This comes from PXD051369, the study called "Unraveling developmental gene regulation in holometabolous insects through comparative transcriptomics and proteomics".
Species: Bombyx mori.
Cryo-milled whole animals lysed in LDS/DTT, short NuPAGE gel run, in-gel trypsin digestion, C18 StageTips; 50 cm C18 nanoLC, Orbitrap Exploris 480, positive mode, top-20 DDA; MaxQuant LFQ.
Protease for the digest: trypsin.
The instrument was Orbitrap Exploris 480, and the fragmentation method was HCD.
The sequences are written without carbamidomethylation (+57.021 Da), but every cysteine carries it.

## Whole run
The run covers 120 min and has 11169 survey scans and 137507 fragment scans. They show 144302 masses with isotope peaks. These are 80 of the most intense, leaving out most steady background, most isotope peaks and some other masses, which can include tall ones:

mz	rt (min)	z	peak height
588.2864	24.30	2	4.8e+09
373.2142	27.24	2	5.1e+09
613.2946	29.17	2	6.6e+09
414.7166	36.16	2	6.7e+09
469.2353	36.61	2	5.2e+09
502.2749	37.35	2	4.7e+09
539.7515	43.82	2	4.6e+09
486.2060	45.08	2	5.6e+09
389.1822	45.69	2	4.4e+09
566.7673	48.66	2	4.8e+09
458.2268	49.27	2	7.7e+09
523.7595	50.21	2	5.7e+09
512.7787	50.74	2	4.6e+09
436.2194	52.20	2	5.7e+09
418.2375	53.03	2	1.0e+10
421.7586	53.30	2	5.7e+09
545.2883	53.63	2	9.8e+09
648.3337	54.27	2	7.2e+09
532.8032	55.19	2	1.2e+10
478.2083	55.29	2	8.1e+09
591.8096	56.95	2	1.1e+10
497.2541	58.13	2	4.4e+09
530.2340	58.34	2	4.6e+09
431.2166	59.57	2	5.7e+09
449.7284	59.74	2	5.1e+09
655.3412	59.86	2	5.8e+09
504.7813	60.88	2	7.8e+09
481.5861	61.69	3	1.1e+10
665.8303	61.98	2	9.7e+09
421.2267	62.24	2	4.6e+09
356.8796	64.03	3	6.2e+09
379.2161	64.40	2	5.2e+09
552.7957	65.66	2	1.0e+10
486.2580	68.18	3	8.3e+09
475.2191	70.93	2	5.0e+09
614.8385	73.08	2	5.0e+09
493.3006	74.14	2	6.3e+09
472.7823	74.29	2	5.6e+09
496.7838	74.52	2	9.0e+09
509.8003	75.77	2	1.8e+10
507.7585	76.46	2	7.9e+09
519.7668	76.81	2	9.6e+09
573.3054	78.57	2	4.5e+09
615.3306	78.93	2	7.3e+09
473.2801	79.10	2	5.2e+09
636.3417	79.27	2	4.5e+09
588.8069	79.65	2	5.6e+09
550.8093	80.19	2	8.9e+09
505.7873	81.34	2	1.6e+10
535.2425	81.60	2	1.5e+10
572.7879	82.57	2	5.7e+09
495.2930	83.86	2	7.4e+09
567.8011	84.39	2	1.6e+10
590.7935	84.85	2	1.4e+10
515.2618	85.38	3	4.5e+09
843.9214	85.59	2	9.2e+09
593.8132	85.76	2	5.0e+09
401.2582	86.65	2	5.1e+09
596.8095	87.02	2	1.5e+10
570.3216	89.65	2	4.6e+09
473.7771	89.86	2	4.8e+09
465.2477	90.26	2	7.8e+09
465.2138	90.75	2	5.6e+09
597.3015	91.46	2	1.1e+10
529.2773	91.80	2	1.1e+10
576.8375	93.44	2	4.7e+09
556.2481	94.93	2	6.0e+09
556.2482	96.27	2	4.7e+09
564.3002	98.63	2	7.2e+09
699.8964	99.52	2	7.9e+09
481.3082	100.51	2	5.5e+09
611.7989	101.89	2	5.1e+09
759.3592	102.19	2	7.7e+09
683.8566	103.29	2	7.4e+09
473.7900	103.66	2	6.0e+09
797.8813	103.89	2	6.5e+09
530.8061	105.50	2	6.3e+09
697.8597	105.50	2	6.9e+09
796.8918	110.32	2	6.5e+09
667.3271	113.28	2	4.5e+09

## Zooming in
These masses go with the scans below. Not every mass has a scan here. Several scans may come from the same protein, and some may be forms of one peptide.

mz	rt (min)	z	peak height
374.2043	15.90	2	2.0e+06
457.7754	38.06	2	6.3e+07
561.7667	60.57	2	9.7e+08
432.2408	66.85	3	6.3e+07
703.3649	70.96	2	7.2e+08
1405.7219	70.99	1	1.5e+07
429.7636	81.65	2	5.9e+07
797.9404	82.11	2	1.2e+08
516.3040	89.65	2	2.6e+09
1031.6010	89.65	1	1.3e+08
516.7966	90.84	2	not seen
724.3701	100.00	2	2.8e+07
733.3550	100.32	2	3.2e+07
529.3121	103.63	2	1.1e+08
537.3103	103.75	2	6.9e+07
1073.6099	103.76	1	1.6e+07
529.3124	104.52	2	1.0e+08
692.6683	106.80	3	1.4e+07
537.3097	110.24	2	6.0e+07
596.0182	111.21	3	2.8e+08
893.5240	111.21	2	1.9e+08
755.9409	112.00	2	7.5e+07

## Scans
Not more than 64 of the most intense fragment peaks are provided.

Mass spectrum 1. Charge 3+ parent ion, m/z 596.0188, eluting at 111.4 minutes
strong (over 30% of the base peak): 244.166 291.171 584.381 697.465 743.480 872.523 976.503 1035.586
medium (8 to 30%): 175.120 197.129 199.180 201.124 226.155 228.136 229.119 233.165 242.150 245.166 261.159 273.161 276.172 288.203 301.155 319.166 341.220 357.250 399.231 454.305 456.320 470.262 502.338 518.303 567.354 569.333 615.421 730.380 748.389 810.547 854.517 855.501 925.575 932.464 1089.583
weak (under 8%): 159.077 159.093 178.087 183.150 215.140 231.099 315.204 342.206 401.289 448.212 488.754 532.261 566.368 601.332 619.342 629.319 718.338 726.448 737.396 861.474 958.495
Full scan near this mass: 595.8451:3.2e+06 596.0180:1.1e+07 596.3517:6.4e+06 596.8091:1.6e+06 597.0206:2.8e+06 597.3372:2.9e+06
Peak identities: 226.155 y2-H2O | 244.166 y2 | 276.172 b2 | 341.220 int(LQV) | 342.206 int(IDL) | 357.250 y3 | 454.305 int(LLQV) | 456.320 y4 | 470.262 int(DLLQ) | 488.754 b8 2+ | 518.303 b4 | 567.354 y5-NH3 | 584.381 y5 | 601.332 b5-H2O | 619.342 b5 | 697.465 y6 | 730.380 b6-H2O | 748.389 b6 | 810.547 y7 | 861.474 b7 | 925.575 y8 | 958.495 b8-H2O | 976.503 b8 | 1089.583 b9
Assignment: FKIETEIDLLQVLPK
Probability correct: 99%

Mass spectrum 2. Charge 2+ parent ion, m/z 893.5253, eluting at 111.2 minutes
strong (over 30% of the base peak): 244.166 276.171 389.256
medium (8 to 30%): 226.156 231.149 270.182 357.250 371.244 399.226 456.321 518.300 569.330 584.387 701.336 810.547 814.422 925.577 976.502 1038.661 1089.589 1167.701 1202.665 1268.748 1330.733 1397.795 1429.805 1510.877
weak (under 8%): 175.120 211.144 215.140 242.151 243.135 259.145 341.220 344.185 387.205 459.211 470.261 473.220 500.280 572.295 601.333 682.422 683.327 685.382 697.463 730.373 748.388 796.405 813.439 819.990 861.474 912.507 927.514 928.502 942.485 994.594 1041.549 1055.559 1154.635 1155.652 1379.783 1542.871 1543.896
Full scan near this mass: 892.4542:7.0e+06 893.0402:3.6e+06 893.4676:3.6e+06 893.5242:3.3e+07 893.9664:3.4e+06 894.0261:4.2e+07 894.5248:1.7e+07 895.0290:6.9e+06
Same neutral mass as scan 1, in a different charge state and at about the same time. The peaks in common include scan 1's b8, b9, y2, y3, y4, y6, y7 and y8.
Peak identities: 211.144 int(LP) | 215.140 int(IE-CO) | 226.156 y2-H2O | 242.151 int(LQ) | 243.135 int(IE) | 244.166 y2 | 259.145 b2-NH3 | 276.171 b2 | 341.220 int(LQV) | 344.185 int(IET) | 357.250 y3 | 371.244 b3-H2O | 389.256 b3 | 456.321 y4 | 459.211 int(TEID) | 470.261 int(DLLQ) | 518.300 b4 | 601.333 b5-H2O | 697.463 y6 | 730.373 b6-H2O | 748.388 b6 | 810.547 y7 | 819.990 y14 2+ | 861.474 b7 | 925.577 y8 | 976.502 b8 | 1038.661 y9 | 1089.589 b9 | 1167.701 y10 | 1202.665 b10 | 1268.748 y11 | 1330.733 b11 | 1379.783 y12-H2O | 1397.795 y12 | 1429.805 b12 | 1510.877 y13 | 1542.871 b13
Assignment: FKIETEIDLLQVLPK
Probability correct: 99%

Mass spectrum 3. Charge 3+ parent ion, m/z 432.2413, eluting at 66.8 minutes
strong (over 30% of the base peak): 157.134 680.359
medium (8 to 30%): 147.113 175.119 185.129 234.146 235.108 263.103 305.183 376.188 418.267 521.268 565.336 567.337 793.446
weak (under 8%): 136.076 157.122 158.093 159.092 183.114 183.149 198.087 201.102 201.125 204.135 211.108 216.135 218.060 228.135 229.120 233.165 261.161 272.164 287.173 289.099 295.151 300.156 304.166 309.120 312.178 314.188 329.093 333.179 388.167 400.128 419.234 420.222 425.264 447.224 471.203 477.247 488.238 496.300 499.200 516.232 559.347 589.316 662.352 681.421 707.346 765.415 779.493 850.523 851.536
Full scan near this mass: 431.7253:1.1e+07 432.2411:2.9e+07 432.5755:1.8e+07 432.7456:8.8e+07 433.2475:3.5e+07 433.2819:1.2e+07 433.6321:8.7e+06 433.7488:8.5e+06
Peak identities: 158.093 y1-NH3 | 175.119 y1 | 211.108 b2-NH3 | 228.135 b2 | 295.151 y2-NH3 | 312.178 y2 | 425.264 y3 | 496.300 y4 | 499.200 b5-NH3 | 516.232 b5 | 567.337 y5 | 779.493 y7 | 850.523 y8
Assignment: VQGCAVLAALHR
Probability correct: 90%
Probable co-eluting peptide: ALDFIASK (2+), giving 147.113 y1 | 185.129 b2 | 234.146 y2 | 300.156 b3 | 305.183 y3 | 418.267 y4 | 447.224 b4 | 565.336 y5 | 680.359 y6 | 793.446 y7

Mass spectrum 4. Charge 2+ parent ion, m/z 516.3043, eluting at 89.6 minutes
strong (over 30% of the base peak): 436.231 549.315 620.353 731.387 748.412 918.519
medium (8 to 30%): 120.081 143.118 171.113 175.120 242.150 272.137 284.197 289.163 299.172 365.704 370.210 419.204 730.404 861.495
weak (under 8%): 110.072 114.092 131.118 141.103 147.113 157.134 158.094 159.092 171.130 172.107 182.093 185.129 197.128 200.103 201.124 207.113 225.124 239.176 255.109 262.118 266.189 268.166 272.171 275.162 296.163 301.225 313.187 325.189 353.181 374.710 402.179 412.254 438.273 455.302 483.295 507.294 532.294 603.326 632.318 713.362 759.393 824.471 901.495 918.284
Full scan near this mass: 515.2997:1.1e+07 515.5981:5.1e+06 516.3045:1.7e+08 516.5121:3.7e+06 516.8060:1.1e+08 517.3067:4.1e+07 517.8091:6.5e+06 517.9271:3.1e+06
Peak identities: 120.081 imm. F | 143.118 a2 | 157.134 int(AI-CO) | 158.094 y1-NH3 | 171.113 b2 | 172.107 int(QA-CO) | 175.120 y1 | 185.129 int(AI) | 200.103 int(QA) | 242.150 int(IQ) | 262.118 int(FN) | 266.189 b3-H2O | 272.137 y2-NH3 | 275.162 y4 2+ | 284.197 b3 | 289.163 y2 | 299.172 int(GIQ) | 313.187 int(IQA) | 370.210 int(GIQA) | 374.710 y6 2+ | 412.254 b4 | 419.204 y3-NH3 | 436.231 y3 | 455.302 a5 | 483.295 b5 | 532.294 y4-NH3 | 549.315 y4 | 603.326 y5-NH3 | 620.353 y5 | 731.387 y6-NH3 | 748.412 y6 | 861.495 y7 | 901.495 y8-NH3 | 918.519 y8
Assignment: LGIQAIFNR
Probability correct: 99%

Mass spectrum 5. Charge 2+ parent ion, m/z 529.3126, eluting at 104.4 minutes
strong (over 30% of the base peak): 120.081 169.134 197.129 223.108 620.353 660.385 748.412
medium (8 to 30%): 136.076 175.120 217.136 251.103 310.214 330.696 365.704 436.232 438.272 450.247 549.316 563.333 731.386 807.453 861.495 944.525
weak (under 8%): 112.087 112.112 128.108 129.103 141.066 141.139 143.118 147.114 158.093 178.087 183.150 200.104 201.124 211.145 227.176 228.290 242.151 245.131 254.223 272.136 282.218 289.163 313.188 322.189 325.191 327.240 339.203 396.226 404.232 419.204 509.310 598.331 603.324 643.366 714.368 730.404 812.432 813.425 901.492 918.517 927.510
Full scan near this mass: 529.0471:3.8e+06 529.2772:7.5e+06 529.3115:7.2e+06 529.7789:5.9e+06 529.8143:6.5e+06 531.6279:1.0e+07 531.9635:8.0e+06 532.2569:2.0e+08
Against scan 4, the neutral mass is about 26.02 Da heavier. Shared peaks include that scan's y1, y2, y3, y4, y5, y6, y7 and y8. Moved by the same mass: scan 4's b2 to 197.129, b3 to 310.214, b4 to 438.272, b5 to 509.310.
Peak identities: 112.087 imm. R-NH3 | 112.112 a1 | 120.081 imm. F | 158.093 y1-NH3 | 169.134 a2 | 175.120 y1 | 197.129 b2 | 200.104 int(QA) | 242.151 int(IQ) | 272.136 y2-NH3 | 282.218 a3 | 289.163 y2 | 310.214 b3 | 313.188 int(IQA) | 419.204 y3-NH3 | 436.232 y3 | 438.272 b4 | 509.310 b5 | 549.316 y4 | 603.324 y5-NH3 | 620.353 y5 | 731.386 y6-NH3 | 748.412 y6 | 861.495 y7 | 901.492 y8-NH3 | 918.517 y8
Assignment: [Delta:H(2)C(2)]-LGIQAIFNR
Probability correct: 90%

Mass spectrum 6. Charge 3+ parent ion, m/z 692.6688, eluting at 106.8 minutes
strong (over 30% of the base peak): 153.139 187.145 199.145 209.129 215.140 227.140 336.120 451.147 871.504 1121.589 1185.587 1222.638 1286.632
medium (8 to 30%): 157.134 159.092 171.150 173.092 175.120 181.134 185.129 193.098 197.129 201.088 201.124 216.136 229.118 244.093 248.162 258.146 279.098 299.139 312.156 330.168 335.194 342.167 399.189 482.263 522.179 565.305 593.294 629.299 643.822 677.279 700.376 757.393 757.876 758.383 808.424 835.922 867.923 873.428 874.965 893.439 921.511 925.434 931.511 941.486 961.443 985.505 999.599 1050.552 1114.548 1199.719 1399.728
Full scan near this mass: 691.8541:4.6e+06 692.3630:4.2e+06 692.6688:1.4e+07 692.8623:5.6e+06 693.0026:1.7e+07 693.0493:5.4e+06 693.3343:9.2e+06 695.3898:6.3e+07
Peak identities: 199.145 a2 | 209.129 b2-H2O | 227.140 b2 | 244.093 int(ADG) | 248.162 y2 | 312.156 int(DLT-H2O) | 330.168 int(DLT) | 335.194 y3 | 336.120 int(DGY) | 342.167 b3 | 399.189 b4 | 451.147 int(DGYD) | 482.263 y4 | 593.294 y10 2+ | 629.299 y5 | 643.822 y11 2+ | 677.279 b6 | 757.393 y6 | 757.876 y13 2+ | 758.383 y13 2+ iso1 | 808.424 y7-CH4SO | 835.922 y15-CH4SO 2+ | 867.923 y15 2+ | 893.439 y16-CH4SO 2+ | 921.511 y8-CH4SO | 925.434 y16 2+ | 985.505 y8 | 1050.552 y9-CH4SO | 1114.548 y9 | 1121.589 y10-CH4SO | 1185.587 y10 | 1222.638 y11-CH4SO | 1286.632 y11 | 1399.728 y12
Assignment: [Acetyl]-LADGYDLTAELDKM[Oxidation]FSTK
Probability correct: 80%

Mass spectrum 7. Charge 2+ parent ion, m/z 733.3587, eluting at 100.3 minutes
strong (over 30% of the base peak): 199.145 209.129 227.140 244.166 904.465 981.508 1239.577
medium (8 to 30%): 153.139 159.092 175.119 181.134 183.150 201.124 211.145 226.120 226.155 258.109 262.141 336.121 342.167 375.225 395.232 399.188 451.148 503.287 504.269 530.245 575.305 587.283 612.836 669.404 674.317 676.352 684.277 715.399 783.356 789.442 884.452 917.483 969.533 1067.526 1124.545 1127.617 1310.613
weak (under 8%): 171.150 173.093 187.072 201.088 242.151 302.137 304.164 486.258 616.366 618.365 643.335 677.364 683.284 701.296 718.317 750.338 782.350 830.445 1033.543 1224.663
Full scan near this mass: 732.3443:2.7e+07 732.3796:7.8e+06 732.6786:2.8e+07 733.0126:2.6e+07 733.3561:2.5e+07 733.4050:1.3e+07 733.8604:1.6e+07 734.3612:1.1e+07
Peak identities: 173.093 int(TA) | 187.072 int(AD) | 199.145 a2 | 201.088 int(AE) | 209.129 b2-H2O | 227.140 b2 | 262.141 y2 | 302.137 int(TAE) | 336.121 int(DGY) | 342.167 b3 | 375.225 y3 | 399.188 b4 | 451.148 int(DGYD) | 486.258 y4-H2O | 504.269 y4 | 575.305 y5 | 676.352 y6 | 789.442 y7 | 904.465 y8 | 1067.526 y9 | 1124.545 y10 | 1239.577 y11 | 1310.613 y12
Assignment: [Acetyl]-LADGYDLTAELDK
Probability correct: 85%

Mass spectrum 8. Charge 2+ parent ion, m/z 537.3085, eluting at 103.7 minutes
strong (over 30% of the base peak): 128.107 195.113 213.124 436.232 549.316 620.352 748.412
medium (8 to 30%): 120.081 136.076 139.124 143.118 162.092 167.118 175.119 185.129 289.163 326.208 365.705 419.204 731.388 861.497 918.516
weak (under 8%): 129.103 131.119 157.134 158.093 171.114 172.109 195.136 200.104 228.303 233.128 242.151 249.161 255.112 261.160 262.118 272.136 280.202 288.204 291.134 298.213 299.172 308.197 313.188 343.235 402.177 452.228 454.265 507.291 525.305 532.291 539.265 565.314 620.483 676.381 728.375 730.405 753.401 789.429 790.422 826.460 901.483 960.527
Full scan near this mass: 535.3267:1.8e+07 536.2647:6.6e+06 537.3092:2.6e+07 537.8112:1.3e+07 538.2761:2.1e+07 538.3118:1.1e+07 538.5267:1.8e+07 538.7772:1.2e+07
Against scan 4, the neutral mass is about 42.01 Da heavier. Recurring here: scan 4's y1, y2, y3, y4, y5, y6, y7 and y8. Moved by the same mass: that scan's b2 to 213.124, b3 to 326.208, b4 to 454.265, b5 to 525.305.
Peak identities: 120.081 imm. F | 128.107 a1 | 143.118 int(GI-CO) | 158.093 y1-NH3 | 171.114 int(GI) | 172.109 int(QA-CO) | 175.119 y1 | 185.129 a2 | 195.113 b2-H2O | 200.104 int(QA) | 213.124 b2 | 242.151 int(IQ) | 261.160 int(IF) | 262.118 int(FN) | 272.136 y2-NH3 | 289.163 y2 | 298.213 a3 | 299.172 int(GIQ) | 308.197 b3-H2O | 313.188 int(IQA) | 326.208 b3 | 419.204 y3-NH3 | 436.232 y3 | 454.265 b4 | 507.291 b5-H2O | 525.305 b5 | 532.291 y4-NH3 | 549.316 y4 | 620.352 y5 | 731.388 y6-NH3 | 748.412 y6 | 861.497 y7 | 901.483 y8-NH3 | 918.516 y8
Assignment: [Acetyl]-LGIQAIFNR
Probability correct: 85%

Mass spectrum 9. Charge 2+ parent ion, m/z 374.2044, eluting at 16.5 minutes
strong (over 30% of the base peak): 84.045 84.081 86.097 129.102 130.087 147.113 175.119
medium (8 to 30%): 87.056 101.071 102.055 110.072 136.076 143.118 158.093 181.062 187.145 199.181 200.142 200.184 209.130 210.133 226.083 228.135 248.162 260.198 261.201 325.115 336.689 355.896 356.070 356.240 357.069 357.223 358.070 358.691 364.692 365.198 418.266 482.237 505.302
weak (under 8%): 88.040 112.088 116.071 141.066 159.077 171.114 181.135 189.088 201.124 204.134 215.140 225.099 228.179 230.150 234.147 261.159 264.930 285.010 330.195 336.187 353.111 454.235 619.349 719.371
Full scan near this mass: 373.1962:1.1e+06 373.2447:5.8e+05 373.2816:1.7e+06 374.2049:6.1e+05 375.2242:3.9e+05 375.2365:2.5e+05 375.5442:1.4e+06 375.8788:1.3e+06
Peak identities: 84.045 imm. Q-NH3 | 84.081 imm. K-NH3 | 86.097 imm. L/I | 87.056 imm. N | 101.071 a1 | 129.102 y1-H2O | 130.087 y1-NH3 | 147.113 y1 | 201.124 y4-NH3 2+ | 225.099 b2-H2O | 226.083 b2-NH3 | 230.150 y2-H2O | 248.162 y2 | 365.198 precursor-H2O 2+ | 418.266 y4 | 482.237 b5-H2O | 505.302 y5 | 619.349 y6
Assignment: QNSGLTK
Probability correct: 90%

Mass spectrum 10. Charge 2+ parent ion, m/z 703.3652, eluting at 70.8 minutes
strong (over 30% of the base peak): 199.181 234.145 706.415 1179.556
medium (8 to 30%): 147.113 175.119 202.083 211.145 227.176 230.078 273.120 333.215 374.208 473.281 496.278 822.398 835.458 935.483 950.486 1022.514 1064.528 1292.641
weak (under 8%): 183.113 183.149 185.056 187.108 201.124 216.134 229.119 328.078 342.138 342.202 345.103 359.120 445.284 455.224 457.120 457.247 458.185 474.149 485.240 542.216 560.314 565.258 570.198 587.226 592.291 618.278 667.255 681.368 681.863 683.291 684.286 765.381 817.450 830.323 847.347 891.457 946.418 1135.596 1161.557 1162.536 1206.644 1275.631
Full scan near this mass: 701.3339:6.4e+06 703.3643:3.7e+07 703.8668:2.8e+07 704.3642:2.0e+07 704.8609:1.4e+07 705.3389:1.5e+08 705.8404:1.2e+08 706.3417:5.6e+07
Peak identities: 147.113 y1 | 183.149 int(PL-CO) | 187.108 int(VS) | 199.181 a2 | 201.124 int(LD-CO) | 211.145 int(PL) | 216.134 y2-H2O | 227.176 b2 | 229.119 int(LD) | 230.078 int(DN) | 234.145 y2 | 333.215 y3 | 342.202 b3 | 345.103 int(DND) | 359.120 int(NDE) | 374.208 int(PLY) | 473.281 int(PLYV) | 474.149 int(DNDE) | 496.278 y4 | 683.291 b6-NH3 | 706.415 y6 | 817.450 y7-H2O | 835.458 y7 | 950.486 y8 | 1064.528 y9 | 1162.536 y10-NH3 | 1179.556 y10 | 1292.641 y11
Assignment: ILDNDEPLYVSK
Probability correct: 99%
Probable co-eluting peptide: SNALSIGSITSSDR (2+), giving 175.119 y1 | 202.083 b2 | 273.120 b3 | 565.258 y5 | 765.381 y7 | 822.398 y8 | 935.483 y9 | 1022.514 y10 | 1135.596 y11

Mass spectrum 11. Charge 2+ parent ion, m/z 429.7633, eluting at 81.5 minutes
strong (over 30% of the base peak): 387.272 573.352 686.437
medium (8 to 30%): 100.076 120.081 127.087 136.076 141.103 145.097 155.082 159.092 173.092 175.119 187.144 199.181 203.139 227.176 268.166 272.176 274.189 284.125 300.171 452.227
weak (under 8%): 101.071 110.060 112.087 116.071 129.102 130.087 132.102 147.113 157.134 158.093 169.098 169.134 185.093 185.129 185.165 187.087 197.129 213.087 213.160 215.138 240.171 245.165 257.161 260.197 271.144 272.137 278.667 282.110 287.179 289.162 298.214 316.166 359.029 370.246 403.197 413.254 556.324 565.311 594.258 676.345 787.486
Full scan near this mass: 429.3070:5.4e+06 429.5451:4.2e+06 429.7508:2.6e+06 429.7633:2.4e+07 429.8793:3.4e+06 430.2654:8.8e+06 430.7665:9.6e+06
Peak identities: 112.087 imm. R-NH3 | 145.097 a2 | 155.082 b2-H2O | 158.093 y1-NH3 | 159.092 imm. W | 173.092 b2 | 175.119 y1 | 185.165 int(IV-CO) | 187.144 int(TL-CO) | 197.129 int(TL-H2O) | 213.160 int(IV) | 215.138 int(TL) | 257.161 y2-NH3 | 268.166 b3-H2O | 272.176 int(LW-CO) | 274.189 y2 | 278.667 y4-NH3 2+ | 287.179 y4 2+ | 300.171 int(LW) | 370.246 y3-NH3 | 387.272 y3 | 413.254 int(LWI) | 556.324 y4-NH3 | 573.352 y4 | 686.437 y5 | 787.486 y6
Assignment: ATLWIVR
Probability correct: 99%
Probable co-eluting peptide: DPAFYQLYNR (3+), giving 213.087 b2 | 284.125 b3 | 289.162 y2 | 452.227 y3 | 565.311 y4 | 594.258 b5

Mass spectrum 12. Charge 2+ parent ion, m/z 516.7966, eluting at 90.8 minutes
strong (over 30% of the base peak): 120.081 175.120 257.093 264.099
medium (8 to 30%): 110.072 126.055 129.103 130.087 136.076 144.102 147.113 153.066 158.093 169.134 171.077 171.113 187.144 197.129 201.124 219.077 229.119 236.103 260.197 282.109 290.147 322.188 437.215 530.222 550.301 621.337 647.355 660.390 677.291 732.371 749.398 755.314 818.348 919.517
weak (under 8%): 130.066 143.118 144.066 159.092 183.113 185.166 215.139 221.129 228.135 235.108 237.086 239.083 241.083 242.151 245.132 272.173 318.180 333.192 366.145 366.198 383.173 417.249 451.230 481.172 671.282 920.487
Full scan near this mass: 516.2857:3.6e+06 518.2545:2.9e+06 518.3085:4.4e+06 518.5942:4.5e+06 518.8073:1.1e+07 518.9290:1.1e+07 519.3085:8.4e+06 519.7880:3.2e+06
Against scan 4, this peptide measures about 0.98 Da heavier. The peaks in common include that scan's b2 and y1. Shifted by that mass: scan 4's y2 to 290.147, y3 to 437.215, y4 to 550.301, y5 to 621.337, y6 to 749.398.
Peak identities: 120.081 imm. F | 143.118 a2 | 158.093 y1-NH3 | 171.113 b2 | 175.120 y1 | 290.147 y2 | 437.215 y3 | 550.301 y4 | 621.337 y5 | 732.371 y6-NH3 | 749.398 y6
Assignment: LGIQAIFN[Deamidated]R
Probability correct: 99%

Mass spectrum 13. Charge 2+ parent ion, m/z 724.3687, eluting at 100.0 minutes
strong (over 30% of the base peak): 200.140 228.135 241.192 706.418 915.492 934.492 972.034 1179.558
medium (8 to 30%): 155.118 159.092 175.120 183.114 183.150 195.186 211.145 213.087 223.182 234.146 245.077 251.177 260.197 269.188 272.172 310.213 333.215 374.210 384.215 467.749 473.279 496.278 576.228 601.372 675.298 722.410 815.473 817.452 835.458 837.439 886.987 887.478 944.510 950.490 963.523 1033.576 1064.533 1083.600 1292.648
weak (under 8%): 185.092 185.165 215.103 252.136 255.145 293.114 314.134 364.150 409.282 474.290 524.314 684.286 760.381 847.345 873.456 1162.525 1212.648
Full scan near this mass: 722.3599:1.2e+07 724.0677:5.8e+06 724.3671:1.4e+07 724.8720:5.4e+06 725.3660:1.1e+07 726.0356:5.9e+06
Against scan 10, this peptide measures about 42.01 Da heavier. The peaks in common include scan 10's y3, y4, y6, y7, y8, y9, y10 and y11. Moved by the same mass: that scan's b2 to 269.188, b3 to 384.215.
Peak identities: 234.146 y2 | 241.192 a2 | 251.177 b2-H2O | 269.188 b2 | 333.215 y3 | 374.210 int(PLY) | 384.215 b3 | 473.279 int(PLYV) | 496.278 y4 | 706.418 y6 | 817.452 y7-H2O | 835.458 y7 | 950.490 y8 | 1064.533 y9 | 1162.525 y10-NH3 | 1179.558 y10 | 1292.648 y11
Assignment: [Acetyl]-ILDNDEPLYVSK
Probability correct: 85%

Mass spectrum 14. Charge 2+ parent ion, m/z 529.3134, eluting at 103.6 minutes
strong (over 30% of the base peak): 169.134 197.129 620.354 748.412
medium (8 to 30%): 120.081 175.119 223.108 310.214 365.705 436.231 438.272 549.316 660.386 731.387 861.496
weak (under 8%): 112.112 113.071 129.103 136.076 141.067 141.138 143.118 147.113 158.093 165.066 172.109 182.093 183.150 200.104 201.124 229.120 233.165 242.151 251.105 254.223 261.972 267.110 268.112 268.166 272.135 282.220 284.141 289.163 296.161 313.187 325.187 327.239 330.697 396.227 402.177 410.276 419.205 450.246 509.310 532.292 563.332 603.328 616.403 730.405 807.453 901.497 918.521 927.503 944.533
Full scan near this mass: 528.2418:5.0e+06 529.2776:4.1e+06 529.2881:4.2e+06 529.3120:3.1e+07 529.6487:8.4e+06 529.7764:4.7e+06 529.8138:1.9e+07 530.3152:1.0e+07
Same precursor as scan 5. Shared peaks include that scan's y1, y2, y3, y4, y5, y6, y7 and y8.
Peak identities: 112.112 a1 | 120.081 imm. F | 158.093 y1-NH3 | 169.134 a2 | 172.109 int(QA-CO) | 175.119 y1 | 197.129 b2 | 200.104 int(QA) | 242.151 int(IQ) | 272.135 y2-NH3 | 282.220 a3 | 289.163 y2 | 310.214 b3 | 313.187 int(IQA) | 410.276 a4 | 419.205 y3-NH3 | 436.231 y3 | 438.272 b4 | 509.310 b5 | 532.292 y4-NH3 | 549.316 y4 | 603.328 y5-NH3 | 620.354 y5 | 731.387 y6-NH3 | 748.412 y6 | 861.496 y7 | 901.497 y8-NH3 | 918.521 y8
Assignment: [Delta:H(2)C(2)]-LGIQAIFNR
Probability correct: 85%

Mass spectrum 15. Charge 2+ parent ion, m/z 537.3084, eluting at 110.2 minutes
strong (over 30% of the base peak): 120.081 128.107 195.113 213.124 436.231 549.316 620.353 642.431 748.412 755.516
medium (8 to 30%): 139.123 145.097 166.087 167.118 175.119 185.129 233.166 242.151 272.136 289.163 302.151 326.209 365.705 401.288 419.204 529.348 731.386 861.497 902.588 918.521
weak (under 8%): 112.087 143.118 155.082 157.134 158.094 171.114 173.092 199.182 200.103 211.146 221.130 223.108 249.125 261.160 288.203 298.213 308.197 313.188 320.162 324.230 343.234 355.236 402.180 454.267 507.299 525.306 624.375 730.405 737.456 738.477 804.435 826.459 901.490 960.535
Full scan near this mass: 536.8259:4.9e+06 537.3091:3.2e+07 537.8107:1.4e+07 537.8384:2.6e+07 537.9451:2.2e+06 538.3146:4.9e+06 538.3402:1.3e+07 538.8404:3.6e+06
Same precursor as scan 8, but 7 min later. Shared peaks include scan 8's y1, y2, y3, y4, y5, y6, y7 and y8.
Peak identities: 112.087 imm. R-NH3 | 120.081 imm. F | 128.107 a1 | 143.118 int(GI-CO) | 158.094 y1-NH3 | 171.114 int(GI) | 175.119 y1 | 185.129 a2 | 195.113 b2-H2O | 200.103 int(QA) | 213.124 b2 | 233.166 int(IF-CO) | 242.151 int(IQ) | 261.160 int(IF) | 272.136 y2-NH3 | 289.163 y2 | 298.213 a3 | 308.197 b3-H2O | 313.188 int(IQA) | 326.209 b3 | 419.204 y3-NH3 | 436.231 y3 | 454.267 b4 | 507.299 b5-H2O | 525.306 b5 | 549.316 y4 | 620.353 y5 | 731.386 y6-NH3 | 748.412 y6 | 861.497 y7 | 901.490 y8-NH3 | 918.521 y8
Assignment: [Acetyl]-LGIQAIFNR
Probability correct: 85%

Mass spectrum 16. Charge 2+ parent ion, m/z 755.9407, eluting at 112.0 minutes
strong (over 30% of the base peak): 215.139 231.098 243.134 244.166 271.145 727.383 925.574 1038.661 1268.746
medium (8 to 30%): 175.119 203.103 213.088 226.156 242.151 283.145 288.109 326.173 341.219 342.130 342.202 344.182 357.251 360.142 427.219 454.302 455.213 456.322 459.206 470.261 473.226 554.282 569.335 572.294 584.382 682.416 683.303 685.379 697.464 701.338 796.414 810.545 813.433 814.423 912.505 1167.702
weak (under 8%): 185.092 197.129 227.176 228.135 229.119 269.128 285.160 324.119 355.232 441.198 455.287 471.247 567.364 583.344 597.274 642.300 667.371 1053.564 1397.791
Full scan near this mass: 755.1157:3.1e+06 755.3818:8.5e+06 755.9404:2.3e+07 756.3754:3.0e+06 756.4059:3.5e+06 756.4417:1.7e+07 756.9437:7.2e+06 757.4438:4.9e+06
Against scan 1, this peptide measures about 275.17 Da lighter. The peaks in common include scan 1's y2, y3, y4, y5, y6, y7 and y8. Moved by the same mass: that scan's b4 to 243.134 (b2 here), b5 to 344.182 (b3 here), b6 to 473.226 (b4 here), b8 to 701.338 (b6 here), b9 to 814.423 (b7 here).
Peak identities: 203.103 int(ET-CO) | 213.088 int(ET-H2O) | 215.139 a2 | 226.156 y2-H2O | 227.176 int(LL) | 228.135 int(QV) | 229.119 int(ID) | 231.098 int(ET) | 242.151 int(LQ) | 243.134 b2 | 244.166 y2 | 326.173 b3-H2O | 341.219 int(LQV) | 342.130 int(ETE-H2O) | 342.202 int(IDL) | 344.182 b3 | 355.232 int(LLQ) | 357.251 y3 | 360.142 int(ETE) | 454.302 int(LLQV) | 455.213 b4-H2O | 455.287 int(IDLL) | 456.322 y4 | 459.206 int(TEID) | 470.261 int(DLLQ) | 471.247 int(EIDL) | 473.226 b4 | 584.382 y5 | 697.464 y6 | 701.338 b6 | 796.414 b7-H2O | 810.545 y7 | 814.423 b7 | 925.574 y8 | 1038.661 y9 | 1167.702 y10 | 1268.746 y11 | 1397.791 y12
Assignment: IETEIDLLQVLPK
Probability correct: 99%

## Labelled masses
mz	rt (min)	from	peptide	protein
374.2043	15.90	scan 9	QNSGLTK	Serpin domain-containing protein (A0A8R2R4K6)
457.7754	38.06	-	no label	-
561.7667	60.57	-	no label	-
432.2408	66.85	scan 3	VQGCAVLAALHR	Serpin domain-containing protein (A0A8R2R4K6)
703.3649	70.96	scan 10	ILDNDEPLYVSK	Serpin domain-containing protein (A0A8R2R4K6)
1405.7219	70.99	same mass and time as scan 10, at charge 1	ILDNDEPLYVSK	Serpin domain-containing protein (A0A8R2R4K6)
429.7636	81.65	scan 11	ATLWIVR	Serpin domain-containing protein (A0A8R2R4K6)
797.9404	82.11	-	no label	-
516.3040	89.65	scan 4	LGIQAIFNR	Serpin domain-containing protein (A0A8R2R4K6)
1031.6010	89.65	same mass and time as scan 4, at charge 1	LGIQAIFNR	Serpin domain-containing protein (A0A8R2R4K6)
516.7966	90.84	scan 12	LGIQAIFN[Deamidated]R	Serpin domain-containing protein (A0A8R2R4K6)
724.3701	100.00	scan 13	[Acetyl]-ILDNDEPLYVSK	Serpin domain-containing protein (A0A8R2R4K6)
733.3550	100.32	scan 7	[Acetyl]-LADGYDLTAELDK	Serpin domain-containing protein (A0A8R2R4K6)
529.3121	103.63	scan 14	[Delta:H(2)C(2)]-LGIQAIFNR	Serpin domain-containing protein (A0A8R2R4K6)
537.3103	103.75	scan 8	[Acetyl]-LGIQAIFNR	Serpin domain-containing protein (A0A8R2R4K6)
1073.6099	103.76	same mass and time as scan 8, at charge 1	[Acetyl]-LGIQAIFNR	Serpin domain-containing protein (A0A8R2R4K6)
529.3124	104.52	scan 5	[Delta:H(2)C(2)]-LGIQAIFNR	Serpin domain-containing protein (A0A8R2R4K6)
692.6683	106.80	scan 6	[Acetyl]-LADGYDLTAELDKM[Oxidation]FSTK (uncertain)	Serpin domain-containing protein (A0A8R2R4K6), if the peptide is right
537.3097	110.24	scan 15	[Acetyl]-LGIQAIFNR	Serpin domain-containing protein (A0A8R2R4K6)
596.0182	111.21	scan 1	FKIETEIDLLQVLPK	Serpin domain-containing protein (A0A8R2R4K6)
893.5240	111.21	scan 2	FKIETEIDLLQVLPK	Serpin domain-containing protein (A0A8R2R4K6)
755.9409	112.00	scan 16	IETEIDLLQVLPK	Serpin domain-containing protein (A0A8R2R4K6)

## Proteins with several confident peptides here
- Scans 1, 2, 3, 4, 5, 7, 8, 9, 10, 11, 12, 13, 14, 15 and 16: 8 peptides of Serpin domain-containing protein (692573, A0A8R2R4K6). These scans cover residues 266-278, 291-333 and 374-392 of its 409 residues. Scan 6 may belong here too.